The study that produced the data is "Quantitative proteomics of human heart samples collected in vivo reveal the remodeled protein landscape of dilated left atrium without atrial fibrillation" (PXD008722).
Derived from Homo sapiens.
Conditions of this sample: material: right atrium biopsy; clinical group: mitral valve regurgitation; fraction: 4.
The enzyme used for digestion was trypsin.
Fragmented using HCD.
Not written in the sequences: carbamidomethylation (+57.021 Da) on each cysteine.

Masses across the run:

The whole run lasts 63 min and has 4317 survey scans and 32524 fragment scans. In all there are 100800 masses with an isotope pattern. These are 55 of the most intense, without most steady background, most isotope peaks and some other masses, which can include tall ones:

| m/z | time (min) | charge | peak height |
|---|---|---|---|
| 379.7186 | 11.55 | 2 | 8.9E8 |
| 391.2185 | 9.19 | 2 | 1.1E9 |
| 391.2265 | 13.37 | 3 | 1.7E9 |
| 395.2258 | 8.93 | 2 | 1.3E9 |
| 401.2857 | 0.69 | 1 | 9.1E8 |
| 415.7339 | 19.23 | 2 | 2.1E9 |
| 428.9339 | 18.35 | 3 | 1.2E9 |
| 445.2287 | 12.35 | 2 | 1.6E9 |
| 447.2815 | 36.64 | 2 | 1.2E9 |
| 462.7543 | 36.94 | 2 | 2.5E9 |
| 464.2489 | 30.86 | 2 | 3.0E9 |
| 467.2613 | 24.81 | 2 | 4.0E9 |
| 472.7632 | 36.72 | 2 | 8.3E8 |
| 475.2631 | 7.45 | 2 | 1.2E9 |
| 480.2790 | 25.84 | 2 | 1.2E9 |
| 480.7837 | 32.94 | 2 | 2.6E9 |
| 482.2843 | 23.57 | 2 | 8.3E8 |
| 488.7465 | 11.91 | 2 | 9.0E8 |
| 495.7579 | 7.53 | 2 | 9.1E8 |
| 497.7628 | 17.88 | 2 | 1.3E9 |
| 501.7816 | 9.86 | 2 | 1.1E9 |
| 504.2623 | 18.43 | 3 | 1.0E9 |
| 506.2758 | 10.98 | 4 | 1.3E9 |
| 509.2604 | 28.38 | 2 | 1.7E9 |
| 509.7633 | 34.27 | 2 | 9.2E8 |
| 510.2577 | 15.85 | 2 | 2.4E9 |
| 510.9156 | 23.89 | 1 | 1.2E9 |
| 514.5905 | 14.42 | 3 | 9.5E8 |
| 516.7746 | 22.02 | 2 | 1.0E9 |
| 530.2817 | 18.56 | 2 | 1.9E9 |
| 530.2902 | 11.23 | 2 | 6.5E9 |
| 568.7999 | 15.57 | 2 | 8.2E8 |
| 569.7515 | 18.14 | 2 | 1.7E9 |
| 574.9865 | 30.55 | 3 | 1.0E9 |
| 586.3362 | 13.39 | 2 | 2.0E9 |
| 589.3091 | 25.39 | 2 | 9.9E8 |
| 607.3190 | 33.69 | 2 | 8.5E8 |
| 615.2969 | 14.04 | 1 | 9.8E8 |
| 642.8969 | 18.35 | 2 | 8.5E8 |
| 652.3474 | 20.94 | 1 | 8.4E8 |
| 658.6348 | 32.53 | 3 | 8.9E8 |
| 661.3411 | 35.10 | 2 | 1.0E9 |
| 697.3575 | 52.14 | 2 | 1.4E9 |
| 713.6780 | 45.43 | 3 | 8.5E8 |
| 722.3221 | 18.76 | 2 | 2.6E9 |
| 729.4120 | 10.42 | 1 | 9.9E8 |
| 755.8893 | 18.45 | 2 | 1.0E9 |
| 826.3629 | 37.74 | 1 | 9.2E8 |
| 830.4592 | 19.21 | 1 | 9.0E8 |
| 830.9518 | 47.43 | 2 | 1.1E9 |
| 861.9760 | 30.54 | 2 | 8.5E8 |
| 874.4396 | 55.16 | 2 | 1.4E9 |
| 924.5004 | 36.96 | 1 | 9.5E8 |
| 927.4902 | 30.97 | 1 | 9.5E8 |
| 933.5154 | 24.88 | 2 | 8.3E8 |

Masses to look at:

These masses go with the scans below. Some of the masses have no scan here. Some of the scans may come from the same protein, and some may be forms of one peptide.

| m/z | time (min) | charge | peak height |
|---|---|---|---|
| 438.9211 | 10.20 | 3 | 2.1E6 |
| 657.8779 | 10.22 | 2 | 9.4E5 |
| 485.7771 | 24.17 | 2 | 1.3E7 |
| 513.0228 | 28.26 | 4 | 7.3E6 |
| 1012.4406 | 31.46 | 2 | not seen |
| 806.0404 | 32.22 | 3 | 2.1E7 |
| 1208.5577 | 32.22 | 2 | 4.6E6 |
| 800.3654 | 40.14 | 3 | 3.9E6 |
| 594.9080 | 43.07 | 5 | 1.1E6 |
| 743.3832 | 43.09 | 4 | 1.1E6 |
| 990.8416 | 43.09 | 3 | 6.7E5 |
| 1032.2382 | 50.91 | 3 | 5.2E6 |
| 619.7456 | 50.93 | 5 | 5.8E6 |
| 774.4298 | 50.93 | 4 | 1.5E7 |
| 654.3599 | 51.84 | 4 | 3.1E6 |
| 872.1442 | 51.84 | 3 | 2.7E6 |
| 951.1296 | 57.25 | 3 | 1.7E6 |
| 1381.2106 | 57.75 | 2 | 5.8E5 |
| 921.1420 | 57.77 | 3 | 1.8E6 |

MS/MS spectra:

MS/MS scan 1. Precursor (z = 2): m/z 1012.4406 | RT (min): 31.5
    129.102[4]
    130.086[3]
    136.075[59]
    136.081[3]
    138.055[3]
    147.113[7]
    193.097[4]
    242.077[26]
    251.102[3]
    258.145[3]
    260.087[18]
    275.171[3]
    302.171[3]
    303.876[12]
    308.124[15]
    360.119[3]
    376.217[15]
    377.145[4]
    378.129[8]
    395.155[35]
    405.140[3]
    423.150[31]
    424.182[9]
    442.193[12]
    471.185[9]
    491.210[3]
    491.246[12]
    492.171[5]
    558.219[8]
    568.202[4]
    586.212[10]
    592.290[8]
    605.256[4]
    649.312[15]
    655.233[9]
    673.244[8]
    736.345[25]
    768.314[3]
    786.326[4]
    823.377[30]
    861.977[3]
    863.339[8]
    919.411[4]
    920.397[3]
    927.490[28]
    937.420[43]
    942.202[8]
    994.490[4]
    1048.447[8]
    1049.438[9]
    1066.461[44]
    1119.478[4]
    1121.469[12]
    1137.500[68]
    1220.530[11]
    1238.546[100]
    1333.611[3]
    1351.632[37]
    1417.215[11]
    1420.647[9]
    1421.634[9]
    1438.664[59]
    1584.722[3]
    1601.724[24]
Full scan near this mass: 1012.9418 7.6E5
Fragment matches:
129.102 → y_1-H2O
130.086 → y_1-NH3
136.075 → Imm-Y
147.113 → y_1
242.077 → b_3-H2O
251.102 → int. YS
258.145 → y_2-NH3
260.087 → b_3
275.171 → y_2
302.171 → int. SLT
308.124 → int. SGY
376.217 → y_3
395.155 → a_4
405.140 → b_4-H2O
423.150 → b_4
471.185 → int. SGYY
491.246 → y_4
558.219 → a_5
568.202 → b_5-H2O
586.212 → b_5
592.290 → y_5
649.312 → y_6
655.233 → b_6-H2O
673.244 → b_6
736.345 → y_7
768.314 → b_7-H2O
786.326 → b_7
823.377 → y_8
919.411 → y_9-H2O
920.397 → y_9-NH3
937.420 → y_9
1048.447 → y_10-H2O
1049.438 → y_10-NH3
1066.461 → y_10
1137.500 → y_11
1220.530 → y_12-H2O
1238.546 → y_12
1333.611 → y_13-H2O
1351.632 → y_13
1420.647 → y_14-H2O
1421.634 → y_14-NH3
1438.664 → y_14
1601.724 → y_15
Rank 1: DSGYYSLTAENSSGTDTQK
Probability: 0.99
Source protein: Titin (TTN, Q8WZ42)

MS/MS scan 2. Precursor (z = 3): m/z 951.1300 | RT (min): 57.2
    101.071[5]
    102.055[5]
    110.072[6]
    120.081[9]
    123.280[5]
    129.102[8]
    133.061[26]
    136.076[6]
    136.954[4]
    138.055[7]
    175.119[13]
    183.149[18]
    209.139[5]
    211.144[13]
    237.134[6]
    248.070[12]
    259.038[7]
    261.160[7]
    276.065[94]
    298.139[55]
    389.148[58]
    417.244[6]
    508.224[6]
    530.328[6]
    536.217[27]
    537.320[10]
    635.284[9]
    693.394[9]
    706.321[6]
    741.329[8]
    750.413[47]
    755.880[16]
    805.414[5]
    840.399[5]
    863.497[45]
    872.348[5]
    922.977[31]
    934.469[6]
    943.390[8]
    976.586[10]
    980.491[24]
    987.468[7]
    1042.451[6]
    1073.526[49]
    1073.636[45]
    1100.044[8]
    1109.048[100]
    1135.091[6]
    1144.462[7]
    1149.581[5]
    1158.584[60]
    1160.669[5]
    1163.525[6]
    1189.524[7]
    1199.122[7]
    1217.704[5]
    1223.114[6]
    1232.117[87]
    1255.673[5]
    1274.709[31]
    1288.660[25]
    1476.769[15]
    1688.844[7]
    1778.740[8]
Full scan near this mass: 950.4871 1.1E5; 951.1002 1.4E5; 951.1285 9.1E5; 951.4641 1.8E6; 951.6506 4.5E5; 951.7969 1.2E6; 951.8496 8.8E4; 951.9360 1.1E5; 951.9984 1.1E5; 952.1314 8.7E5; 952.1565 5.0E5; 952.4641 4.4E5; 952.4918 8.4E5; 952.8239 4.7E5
Fragment matches:
102.055 → Imm-E
120.081 → Imm-F
136.076 → Imm-Y
175.119 → y_1
183.149 → int. PI-CO
211.144 → int. PI
248.070 → a_2
261.160 → int. IF
276.065 → b_2
389.148 → b_3
417.244 → y_3
508.224 → a_4
530.328 → y_4
536.217 → b_4
537.320 → y_9²⁺
635.284 → b_5
693.394 → y_5
706.321 → b_6
750.413 → y_6
863.497 → y_7
922.977 → y_17²⁺
976.586 → y_8
980.491 → y_18²⁺
1073.526 → y_19²⁺
1073.636 → y_9
1100.044 → y_20-H2O²⁺
1109.048 → y_20²⁺
1149.581 → y_21-H2O²⁺
1158.584 → y_21²⁺
1160.669 → y_10
1163.525 → b_9
1223.114 → y_22-H2O²⁺
1232.117 → y_22²⁺
1274.709 → y_12
1288.660 → y_23²⁺
1476.769 → y_14
1688.844 → y_16
1778.740 → b_16
Rank 1: DCIFVAWDRPDSDGGSPIIGYLIER
Probability: 0.99
Source protein: Titin (TTN, Q8WZ42)

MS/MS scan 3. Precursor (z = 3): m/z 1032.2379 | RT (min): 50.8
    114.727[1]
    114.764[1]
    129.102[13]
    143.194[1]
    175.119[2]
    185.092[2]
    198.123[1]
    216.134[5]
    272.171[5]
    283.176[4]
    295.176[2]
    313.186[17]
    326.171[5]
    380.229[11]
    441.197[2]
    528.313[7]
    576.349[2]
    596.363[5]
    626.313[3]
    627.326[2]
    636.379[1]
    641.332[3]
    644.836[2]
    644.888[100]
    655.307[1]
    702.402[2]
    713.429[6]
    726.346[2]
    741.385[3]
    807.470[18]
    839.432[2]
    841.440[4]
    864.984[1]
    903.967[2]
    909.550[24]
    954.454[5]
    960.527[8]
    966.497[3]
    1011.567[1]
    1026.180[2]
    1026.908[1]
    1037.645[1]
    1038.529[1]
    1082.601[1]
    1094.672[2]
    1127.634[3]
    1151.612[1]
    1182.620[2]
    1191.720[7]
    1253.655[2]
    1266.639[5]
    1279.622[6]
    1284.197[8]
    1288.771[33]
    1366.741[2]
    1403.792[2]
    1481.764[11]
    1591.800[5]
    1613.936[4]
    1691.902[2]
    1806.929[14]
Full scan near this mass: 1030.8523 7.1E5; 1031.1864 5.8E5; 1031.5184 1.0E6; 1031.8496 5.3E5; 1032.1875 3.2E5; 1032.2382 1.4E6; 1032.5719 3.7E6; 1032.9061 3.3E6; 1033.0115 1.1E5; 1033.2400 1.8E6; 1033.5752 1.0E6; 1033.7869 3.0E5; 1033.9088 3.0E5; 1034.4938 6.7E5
Fragment matches:
175.119 → y_1
185.092 → int. PS
198.123 → b_2-H2O
216.134 → b_2
283.176 → int. PGK
295.176 → b_3-H2O
313.186 → b_3
326.171 → int. LDP
380.229 → int. PPGK
441.197 → int. DPID
528.313 → b_5
576.349 → int. PPGKPV
596.363 → y_11²⁺
626.313 → int. PSKPSE
627.326 → b_12²⁺
636.379 → y_12-NH3²⁺
641.332 → int. PMLALD
644.888 → y_12²⁺
655.307 → int. PSEPML
702.402 → y_13²⁺
713.429 → y_6
741.385 → b_14²⁺
807.470 → y_15²⁺
841.440 → b_8
864.984 → y_16²⁺
903.967 → b_17²⁺
909.550 → y_8
960.527 → y_27³⁺
1037.645 → y_9
1094.672 → y_10
1127.634 → y_21²⁺
1182.620 → b_11
1191.720 → y_11
1253.655 → b_12
1284.197 → y_24²⁺
1288.771 → y_12
1366.741 → b_13
1403.792 → y_13
1481.764 → b_14
1613.936 → y_15
1691.902 → b_16
1806.929 → b_17
Rank 1: SKPSKPSEPMLALDPIDPPGKPVPLNITR
Probability: 0.99
Source protein: Titin (TTN, Q8WZ42)

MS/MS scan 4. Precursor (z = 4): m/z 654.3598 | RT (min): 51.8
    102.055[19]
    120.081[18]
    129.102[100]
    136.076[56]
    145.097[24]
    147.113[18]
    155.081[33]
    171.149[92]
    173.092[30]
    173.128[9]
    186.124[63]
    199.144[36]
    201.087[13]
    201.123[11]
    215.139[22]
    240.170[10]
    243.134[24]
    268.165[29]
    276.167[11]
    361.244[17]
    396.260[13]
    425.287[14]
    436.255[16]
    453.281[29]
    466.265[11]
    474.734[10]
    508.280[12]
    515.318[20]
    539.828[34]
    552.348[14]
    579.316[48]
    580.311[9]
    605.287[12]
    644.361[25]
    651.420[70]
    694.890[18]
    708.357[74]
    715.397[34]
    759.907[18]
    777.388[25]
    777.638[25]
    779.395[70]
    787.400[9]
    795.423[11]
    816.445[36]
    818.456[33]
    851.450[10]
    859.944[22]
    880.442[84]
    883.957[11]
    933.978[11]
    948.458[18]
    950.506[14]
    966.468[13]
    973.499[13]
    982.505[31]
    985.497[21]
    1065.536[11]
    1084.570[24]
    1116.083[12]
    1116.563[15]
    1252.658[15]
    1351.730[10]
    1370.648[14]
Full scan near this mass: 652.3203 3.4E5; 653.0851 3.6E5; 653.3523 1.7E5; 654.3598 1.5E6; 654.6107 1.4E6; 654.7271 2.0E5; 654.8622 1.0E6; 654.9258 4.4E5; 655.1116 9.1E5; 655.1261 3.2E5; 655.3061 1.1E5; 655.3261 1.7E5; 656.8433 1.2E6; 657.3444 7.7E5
Fragment matches:
102.055 → Imm-E
120.081 → Imm-F
129.102 → y_1-H2O
147.113 → y_1
171.149 → a_2
199.144 → b_2
268.165 → int. PGI
361.244 → y_3
396.260 → int. KPGI
466.265 → int. PGIPT
508.280 → y_4
515.318 → y_5-CH4SO
579.316 → y_5
644.361 → y_6-CH4SO
651.420 → b_7
708.357 → y_6
715.397 → y_7-CH4SO
779.395 → y_7
816.445 → y_8-CH4SO
818.456 → b_16²⁺
880.442 → y_8
933.978 → y_17²⁺
950.506 → y_18-CH4SO²⁺
973.499 → y_18-H2O²⁺
982.505 → y_18²⁺
1116.083 → y_21²⁺
1370.648 → y_12
Rank 1: VVGKPGIPTGPIKFDEVTAEAM[Oxidation]TLK
Probability: 0.99
Source protein: Titin (TTN, Q8WZ42)

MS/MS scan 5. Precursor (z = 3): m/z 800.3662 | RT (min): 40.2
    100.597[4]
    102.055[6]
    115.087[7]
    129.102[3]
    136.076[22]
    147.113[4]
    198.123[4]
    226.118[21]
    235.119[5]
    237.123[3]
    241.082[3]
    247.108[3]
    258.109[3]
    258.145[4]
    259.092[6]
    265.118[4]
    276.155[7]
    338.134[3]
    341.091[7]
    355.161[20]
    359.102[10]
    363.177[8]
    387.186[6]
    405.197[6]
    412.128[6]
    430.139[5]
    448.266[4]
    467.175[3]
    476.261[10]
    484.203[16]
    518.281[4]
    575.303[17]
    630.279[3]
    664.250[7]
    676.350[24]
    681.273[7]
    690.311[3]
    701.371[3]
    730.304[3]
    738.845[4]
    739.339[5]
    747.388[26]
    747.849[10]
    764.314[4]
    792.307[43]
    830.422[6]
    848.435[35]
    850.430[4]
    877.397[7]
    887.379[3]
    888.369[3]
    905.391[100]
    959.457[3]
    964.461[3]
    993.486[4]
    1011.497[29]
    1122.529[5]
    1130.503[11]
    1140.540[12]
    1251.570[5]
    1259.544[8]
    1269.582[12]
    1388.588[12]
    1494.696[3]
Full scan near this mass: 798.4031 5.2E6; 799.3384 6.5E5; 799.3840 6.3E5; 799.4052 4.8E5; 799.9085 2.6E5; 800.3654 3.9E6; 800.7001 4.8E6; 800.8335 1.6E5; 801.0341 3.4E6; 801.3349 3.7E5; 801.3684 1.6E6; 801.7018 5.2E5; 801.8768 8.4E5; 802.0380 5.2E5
Fragment matches:
102.055 → Imm-E
129.102 → y_1-H2O
136.076 → Imm-Y
147.113 → y_1
198.123 → int. PQ-CO
226.118 → int. PQ
235.119 → int. PH
237.123 → int. YT-CO
241.082 → int. EE-H2O
247.108 → int. YT-H2O
258.109 → int. QE
258.145 → y_2-H2O
259.092 → int. EE
265.118 → int. YT
276.155 → y_2
341.091 → b_3-H2O
355.161 → int. PQE
359.102 → b_3
363.177 → int. PHQ
387.186 → y_3-H2O
405.197 → y_3
412.128 → b_4-H2O
430.139 → b_4
476.261 → int. PHQI
484.203 → int. PQEE
518.281 → y_4
575.303 → y_5
630.279 → b_11²⁺
664.250 → b_6
676.350 → y_6
701.371 → int. PHQIPQ
738.845 → y_13-H2O²⁺
739.339 → y_13-NH3²⁺
747.388 → y_7
747.849 → y_13²⁺
764.314 → a_7
792.307 → b_7
830.422 → y_8-H2O
848.435 → y_8
877.397 → a_8
887.379 → b_8-H2O
888.369 → b_8-NH3
905.391 → b_8
993.486 → y_9-H2O
1011.497 → y_9
1122.529 → y_10-H2O
1130.503 → b_10
1140.540 → y_10
1251.570 → y_11-H2O
1259.544 → b_11
1269.582 → y_11
1388.588 → b_12
1494.696 → y_13
Rank 1: CN[Ammonia-loss]TAPHQIPQEEYTATGLEEK
Probability: 0.75
Source protein: Titin (TTN, Q8WZ42), if the peptide is right

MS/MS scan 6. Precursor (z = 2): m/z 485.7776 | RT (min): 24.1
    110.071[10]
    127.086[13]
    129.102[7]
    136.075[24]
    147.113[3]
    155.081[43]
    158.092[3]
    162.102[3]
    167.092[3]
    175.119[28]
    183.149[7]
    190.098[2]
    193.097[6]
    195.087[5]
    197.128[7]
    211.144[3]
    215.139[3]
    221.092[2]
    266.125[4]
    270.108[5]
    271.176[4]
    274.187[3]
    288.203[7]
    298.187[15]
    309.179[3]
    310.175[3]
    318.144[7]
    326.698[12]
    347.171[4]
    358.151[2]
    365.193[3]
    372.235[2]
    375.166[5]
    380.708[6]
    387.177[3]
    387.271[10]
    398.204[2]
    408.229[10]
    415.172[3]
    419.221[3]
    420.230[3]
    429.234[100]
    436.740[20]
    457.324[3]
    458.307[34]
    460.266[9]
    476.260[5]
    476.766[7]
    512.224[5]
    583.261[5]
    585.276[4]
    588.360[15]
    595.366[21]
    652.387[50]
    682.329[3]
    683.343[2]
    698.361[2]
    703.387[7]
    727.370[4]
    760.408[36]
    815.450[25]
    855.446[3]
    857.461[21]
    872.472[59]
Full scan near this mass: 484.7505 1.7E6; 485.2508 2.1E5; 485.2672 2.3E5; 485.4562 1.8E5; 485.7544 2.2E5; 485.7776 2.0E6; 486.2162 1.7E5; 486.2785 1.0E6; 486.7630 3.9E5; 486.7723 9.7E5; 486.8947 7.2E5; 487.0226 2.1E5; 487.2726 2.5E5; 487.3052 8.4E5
Fragment matches:
158.092 → y_1-NH3
175.119 → y_1
183.149 → a_2
211.144 → b_2
270.108 → int. PGD
274.187 → y_2
380.708 → y_6²⁺
398.204 → int. PGDK
420.230 → y_7-H2O²⁺
429.234 → y_7²⁺
460.266 → y_3
476.766 → p-H2O²⁺
588.360 → y_4
703.387 → y_5
760.408 → y_6
857.461 → y_7
Rank 1: LPGDKWVR
Probability: 0.99
Source protein: Titin (TTN, Q8WZ42)

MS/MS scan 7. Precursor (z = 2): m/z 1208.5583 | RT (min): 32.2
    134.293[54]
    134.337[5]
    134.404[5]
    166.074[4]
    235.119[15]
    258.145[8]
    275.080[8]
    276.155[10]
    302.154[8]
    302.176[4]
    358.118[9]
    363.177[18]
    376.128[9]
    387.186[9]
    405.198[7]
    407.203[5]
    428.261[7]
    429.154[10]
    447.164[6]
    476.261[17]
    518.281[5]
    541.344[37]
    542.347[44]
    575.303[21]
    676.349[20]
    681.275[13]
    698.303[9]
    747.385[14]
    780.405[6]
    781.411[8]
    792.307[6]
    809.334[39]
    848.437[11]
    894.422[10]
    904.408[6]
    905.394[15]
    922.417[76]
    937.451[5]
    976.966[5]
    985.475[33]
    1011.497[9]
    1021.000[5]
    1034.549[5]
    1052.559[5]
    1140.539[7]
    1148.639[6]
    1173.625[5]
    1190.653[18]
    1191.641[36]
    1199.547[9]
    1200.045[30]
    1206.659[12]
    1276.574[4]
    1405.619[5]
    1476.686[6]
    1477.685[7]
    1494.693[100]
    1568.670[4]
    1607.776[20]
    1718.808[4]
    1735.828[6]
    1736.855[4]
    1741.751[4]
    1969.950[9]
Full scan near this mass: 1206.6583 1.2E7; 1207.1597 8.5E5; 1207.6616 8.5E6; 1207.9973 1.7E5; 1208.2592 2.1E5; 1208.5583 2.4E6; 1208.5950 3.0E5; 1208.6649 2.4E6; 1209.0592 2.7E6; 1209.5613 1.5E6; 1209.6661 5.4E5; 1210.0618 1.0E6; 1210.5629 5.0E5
Fragment matches:
235.119 → int. PH
258.145 → y_2-H2O
275.080 → b_2
276.155 → y_2
358.118 → b_3-H2O
363.177 → int. PHQ
376.128 → b_3
387.186 → y_3-H2O
405.198 → y_3
407.203 → int. TAPH
429.154 → b_4-H2O
447.164 → b_4
476.261 → int. PHQI
518.281 → y_4
575.303 → y_5
676.349 → y_6
681.275 → b_6
747.385 → y_7
792.307 → b_7-NH3
809.334 → b_7
848.437 → y_8
894.422 → a_8
904.408 → b_8-H2O
905.394 → b_8-NH3
922.417 → b_8
976.966 → y_17-NH3²⁺
985.475 → y_17²⁺
1011.497 → y_9
1021.000 → y_18²⁺
1140.539 → y_10
1199.547 → p-H2O²⁺
1200.045 → p-NH3²⁺
1276.574 → b_11
1405.619 → b_12
1476.686 → y_13-H2O
1477.685 → y_13-H2O isotope
1494.693 → y_13
1568.670 → b_13
1607.776 → y_14
1718.808 → y_15-NH3
1735.828 → y_15
1969.950 → y_17
Rank 1: CNTAPHQIPQEEYTATGLEEK
Probability: 0.99
Source protein: Titin (TTN, Q8WZ42)

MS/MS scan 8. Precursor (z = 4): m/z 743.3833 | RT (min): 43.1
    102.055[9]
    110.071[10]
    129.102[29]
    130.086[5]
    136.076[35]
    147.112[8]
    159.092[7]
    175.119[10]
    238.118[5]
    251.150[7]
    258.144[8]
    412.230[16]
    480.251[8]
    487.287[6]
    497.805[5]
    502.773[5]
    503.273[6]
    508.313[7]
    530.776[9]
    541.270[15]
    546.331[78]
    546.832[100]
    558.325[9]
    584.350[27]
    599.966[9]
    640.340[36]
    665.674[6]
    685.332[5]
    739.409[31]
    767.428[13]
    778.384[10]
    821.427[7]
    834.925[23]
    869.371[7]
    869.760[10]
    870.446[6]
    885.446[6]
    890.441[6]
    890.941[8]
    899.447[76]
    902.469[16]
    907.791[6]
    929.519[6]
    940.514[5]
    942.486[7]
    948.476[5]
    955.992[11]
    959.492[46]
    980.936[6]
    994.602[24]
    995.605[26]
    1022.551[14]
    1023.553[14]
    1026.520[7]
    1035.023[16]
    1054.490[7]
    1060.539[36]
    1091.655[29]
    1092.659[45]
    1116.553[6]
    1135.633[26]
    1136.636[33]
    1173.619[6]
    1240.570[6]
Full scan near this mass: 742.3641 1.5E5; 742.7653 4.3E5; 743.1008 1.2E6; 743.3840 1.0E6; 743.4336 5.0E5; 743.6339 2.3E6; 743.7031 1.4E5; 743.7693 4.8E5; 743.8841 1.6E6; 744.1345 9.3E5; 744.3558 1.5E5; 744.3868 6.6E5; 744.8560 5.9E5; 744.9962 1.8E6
Fragment matches:
102.055 → Imm-E
110.071 → Imm-H
129.102 → y_1-H2O
130.086 → y_1-NH3
136.076 → Imm-Y
147.112 → y_1
159.092 → Imm-W
258.144 → y_2-NH3
412.230 → y_3
480.251 → y_8²⁺
487.287 → b_5
530.776 → y_9²⁺
541.270 → y_4
558.325 → b_6
599.966 → b_17³⁺
640.340 → y_5
739.409 → y_6
778.384 → b_15²⁺
834.925 → b_16²⁺
885.446 → y_7-NH3
890.441 → b_17-H2O²⁺
890.941 → b_17-NH3²⁺
899.447 → b_17²⁺
902.469 → y_7
929.519 → b_9
955.992 → b_18²⁺
959.492 → y_8
1026.520 → b_20-NH3²⁺
1035.023 → b_20²⁺
1060.539 → y_9
1116.553 → b_21²⁺
1173.619 → y_10
Rank 1: KSASLAWGKPHYDGGLEITGYVVEHQK
Probability: 0.99
Source protein: Titin (TTN, Q8WZ42)
Probably mixed in: ALEKEPVPSALPPSLIPPSKR, 3+, precursor 742.77. Ions: y_1 175.119, y_5 584.350, b_7 767.428, y_9 994.602, b_10 1022.551, y_10 1091.655, b_11 1135.633

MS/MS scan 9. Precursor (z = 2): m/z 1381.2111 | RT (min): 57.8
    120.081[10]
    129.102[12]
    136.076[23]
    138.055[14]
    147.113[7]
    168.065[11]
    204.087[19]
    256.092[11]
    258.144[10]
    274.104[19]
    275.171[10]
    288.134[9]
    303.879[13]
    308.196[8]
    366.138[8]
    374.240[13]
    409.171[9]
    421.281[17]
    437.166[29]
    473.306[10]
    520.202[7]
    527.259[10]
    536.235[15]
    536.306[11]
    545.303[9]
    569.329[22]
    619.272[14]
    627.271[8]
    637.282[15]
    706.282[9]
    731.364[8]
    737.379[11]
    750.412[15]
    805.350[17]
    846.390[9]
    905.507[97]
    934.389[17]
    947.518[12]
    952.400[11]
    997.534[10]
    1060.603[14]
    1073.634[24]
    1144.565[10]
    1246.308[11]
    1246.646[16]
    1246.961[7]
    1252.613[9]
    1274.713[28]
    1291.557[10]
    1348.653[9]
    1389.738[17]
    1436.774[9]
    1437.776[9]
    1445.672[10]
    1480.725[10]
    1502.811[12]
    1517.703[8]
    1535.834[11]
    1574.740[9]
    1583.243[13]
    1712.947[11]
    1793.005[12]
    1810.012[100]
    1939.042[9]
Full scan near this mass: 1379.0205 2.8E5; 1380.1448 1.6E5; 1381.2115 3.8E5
Fragment matches:
129.102 → y_1-H2O
136.076 → Imm-Y
147.113 → y_1
256.092 → b_3-H2O
258.144 → y_2-NH3
274.104 → b_3
275.171 → y_2
288.134 → int. TW
308.196 → int. PPI
374.240 → y_3
409.171 → a_4
421.281 → int. PPII
437.166 → b_4
473.306 → y_4
536.235 → b_5
536.306 → int. PPIID
619.272 → b_6-H2O
637.282 → b_6
750.412 → y_6
805.350 → b_7-H2O
905.507 → y_17²⁺
934.389 → b_8-H2O
952.400 → b_8
1073.634 → y_9
1274.713 → y_12
1389.738 → y_13
1502.811 → y_14
1712.947 → y_16
1810.012 → y_17
1939.042 → y_18
Rank 1: DSAYVTWEPPIIDGGSPIINYVVQK
Probability: 0.99
Source protein: Titin (TTN, Q8WZ42)

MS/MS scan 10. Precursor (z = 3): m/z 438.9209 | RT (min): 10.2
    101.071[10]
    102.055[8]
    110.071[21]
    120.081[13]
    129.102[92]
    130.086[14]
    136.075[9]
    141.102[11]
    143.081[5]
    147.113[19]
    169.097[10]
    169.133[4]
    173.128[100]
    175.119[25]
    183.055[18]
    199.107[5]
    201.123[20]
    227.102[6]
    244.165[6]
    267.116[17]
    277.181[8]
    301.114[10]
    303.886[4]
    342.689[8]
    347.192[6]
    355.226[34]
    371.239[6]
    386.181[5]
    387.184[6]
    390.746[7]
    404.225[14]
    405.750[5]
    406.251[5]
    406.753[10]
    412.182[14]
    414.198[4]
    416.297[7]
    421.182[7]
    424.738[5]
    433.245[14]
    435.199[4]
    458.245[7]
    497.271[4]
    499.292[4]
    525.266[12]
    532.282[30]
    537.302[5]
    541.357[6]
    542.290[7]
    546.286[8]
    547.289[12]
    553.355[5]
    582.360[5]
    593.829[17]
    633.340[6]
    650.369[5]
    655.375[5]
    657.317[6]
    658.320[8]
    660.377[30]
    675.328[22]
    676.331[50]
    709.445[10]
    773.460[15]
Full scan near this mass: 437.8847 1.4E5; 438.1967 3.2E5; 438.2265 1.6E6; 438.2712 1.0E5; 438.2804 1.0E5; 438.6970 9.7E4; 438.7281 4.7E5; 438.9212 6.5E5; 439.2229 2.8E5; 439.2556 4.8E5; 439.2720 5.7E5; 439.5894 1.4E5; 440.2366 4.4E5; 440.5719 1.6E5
Fragment matches:
101.071 → Imm-Q
169.097 → b_2-NH3
175.119 → y_1
301.114 → int. GDQ
404.225 → y_3
412.182 → b_4-NH3
414.198 → int. GDQI
433.245 → p-NH3³⁺
499.292 → y_8-NH3²⁺
525.266 → b_5-NH3
532.282 → y_4
542.290 → b_5
593.829 → y_10²⁺
655.375 → b_6
660.377 → y_5
773.460 → y_6
Rank 1: KGDQILKQTQR
Probability: 0.99
Source protein: Titin (TTN, Q8WZ42)

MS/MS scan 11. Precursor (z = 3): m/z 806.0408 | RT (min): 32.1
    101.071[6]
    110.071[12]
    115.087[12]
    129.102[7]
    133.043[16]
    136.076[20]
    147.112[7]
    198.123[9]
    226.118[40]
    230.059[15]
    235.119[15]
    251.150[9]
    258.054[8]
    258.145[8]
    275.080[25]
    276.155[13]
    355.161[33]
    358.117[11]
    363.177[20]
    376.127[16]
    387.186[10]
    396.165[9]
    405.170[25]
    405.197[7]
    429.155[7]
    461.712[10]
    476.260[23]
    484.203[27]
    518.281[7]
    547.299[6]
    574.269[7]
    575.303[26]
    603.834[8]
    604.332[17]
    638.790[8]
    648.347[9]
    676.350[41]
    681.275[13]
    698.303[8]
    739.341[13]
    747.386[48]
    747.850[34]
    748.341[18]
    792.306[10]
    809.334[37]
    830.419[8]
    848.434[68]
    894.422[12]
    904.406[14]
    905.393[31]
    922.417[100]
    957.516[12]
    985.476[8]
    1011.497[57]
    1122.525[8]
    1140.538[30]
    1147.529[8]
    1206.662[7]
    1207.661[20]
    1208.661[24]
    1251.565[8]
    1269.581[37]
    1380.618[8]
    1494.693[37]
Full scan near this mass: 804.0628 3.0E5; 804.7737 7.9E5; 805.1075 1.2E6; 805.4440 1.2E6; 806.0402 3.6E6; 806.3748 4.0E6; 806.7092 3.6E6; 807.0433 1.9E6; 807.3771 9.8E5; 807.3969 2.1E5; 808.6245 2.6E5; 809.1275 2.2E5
The same neutral mass as scan 7, in a different charge state and at about the same time. Recurring here: scan 7's y_5, y_6, y_7, y_8, y_9, y_10, y_13 and y_17²⁺.
Fragment matches:
101.071 → Imm-Q
110.071 → Imm-H
129.102 → y_1-H2O
133.043 → a_1
136.076 → Imm-Y
147.112 → y_1
198.123 → int. PQ-CO
226.118 → int. PQ
235.119 → int. PH
258.054 → b_2-NH3
258.145 → y_2-H2O
275.080 → b_2
276.155 → y_2
355.161 → int. PQE
358.117 → b_3-H2O
363.177 → int. PHQ
376.127 → b_3
387.186 → y_3-H2O
396.165 → b_7-H2O²⁺
405.170 → b_7²⁺
405.197 → y_3
429.155 → b_4-H2O
461.712 → b_8²⁺
476.260 → int. PHQI
484.203 → int. PQEE
518.281 → y_4
574.269 → b_10²⁺
575.303 → y_5
638.790 → b_11²⁺
676.350 → y_6
681.275 → b_6
739.341 → y_13-NH3²⁺
747.386 → y_7
747.850 → y_13²⁺
792.306 → b_7-NH3
809.334 → b_7
830.419 → y_8-H2O
848.434 → y_8
894.422 → a_8
904.406 → b_8-H2O
905.393 → b_8-NH3
922.417 → b_8
985.476 → y_17²⁺
1011.497 → y_9
1122.525 → y_10-H2O
1140.538 → y_10
1147.529 → b_10
1251.565 → y_11-H2O
1269.581 → y_11
1380.618 → y_12-NH3
1494.693 → y_13
Rank 1: CNTAPHQIPQEEYTATGLEEK
Probability: 0.99
Source protein: Titin (TTN, Q8WZ42)

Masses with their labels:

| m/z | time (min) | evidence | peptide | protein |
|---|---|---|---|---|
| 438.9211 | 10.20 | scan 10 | KGDQILKQTQR | TTN |
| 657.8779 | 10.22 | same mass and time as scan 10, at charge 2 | KGDQILKQTQR | TTN |
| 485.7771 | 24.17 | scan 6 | LPGDKWVR | TTN |
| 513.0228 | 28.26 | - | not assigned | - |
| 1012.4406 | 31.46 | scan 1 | DSGYYSLTAENSSGTDTQK | TTN |
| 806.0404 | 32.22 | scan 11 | CNTAPHQIPQEEYTATGLEEK | TTN |
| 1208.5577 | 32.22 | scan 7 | CNTAPHQIPQEEYTATGLEEK | TTN |
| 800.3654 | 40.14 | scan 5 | CN[Ammonia-loss]TAPHQIPQEEYTATGLEEK (uncertain) | TTN, if the peptide is right |
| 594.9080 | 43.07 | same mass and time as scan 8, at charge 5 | KSASLAWGKPHYDGGLEITGYVVEHQK | TTN |
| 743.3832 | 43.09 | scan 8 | KSASLAWGKPHYDGGLEITGYVVEHQK | TTN |
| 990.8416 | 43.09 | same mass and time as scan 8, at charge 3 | KSASLAWGKPHYDGGLEITGYVVEHQK | TTN |
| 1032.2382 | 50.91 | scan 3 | SKPSKPSEPMLALDPIDPPGKPVPLNITR | TTN |
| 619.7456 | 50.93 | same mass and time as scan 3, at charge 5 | SKPSKPSEPMLALDPIDPPGKPVPLNITR | TTN |
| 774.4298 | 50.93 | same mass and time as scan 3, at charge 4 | SKPSKPSEPMLALDPIDPPGKPVPLNITR | TTN |
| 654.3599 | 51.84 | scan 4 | VVGKPGIPTGPIKFDEVTAEAM[Oxidation]TLK | TTN |
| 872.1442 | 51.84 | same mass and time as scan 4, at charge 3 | VVGKPGIPTGPIKFDEVTAEAM[Oxidation]TLK | TTN |
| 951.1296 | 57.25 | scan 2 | DCIFVAWDRPDSDGGSPIIGYLIER | TTN |
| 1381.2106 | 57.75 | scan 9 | DSAYVTWEPPIIDGGSPIINYVVQK | TTN |
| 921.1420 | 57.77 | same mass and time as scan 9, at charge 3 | DSAYVTWEPPIIDGGSPIINYVVQK | TTN |

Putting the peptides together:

- Scans 1, 2, 3, 4, 6, 7, 8, 9, 10 and 11: 9 peptides of Titin (TTN, Q8WZ42). These scans cover residues 19892-19910, 20033-20057, 20158-20186, 20728-20752, 20999-21023, 21614-21640, 22028-22038 and 22269-22297 of its 34350 residues. Scan 5 may belong here too.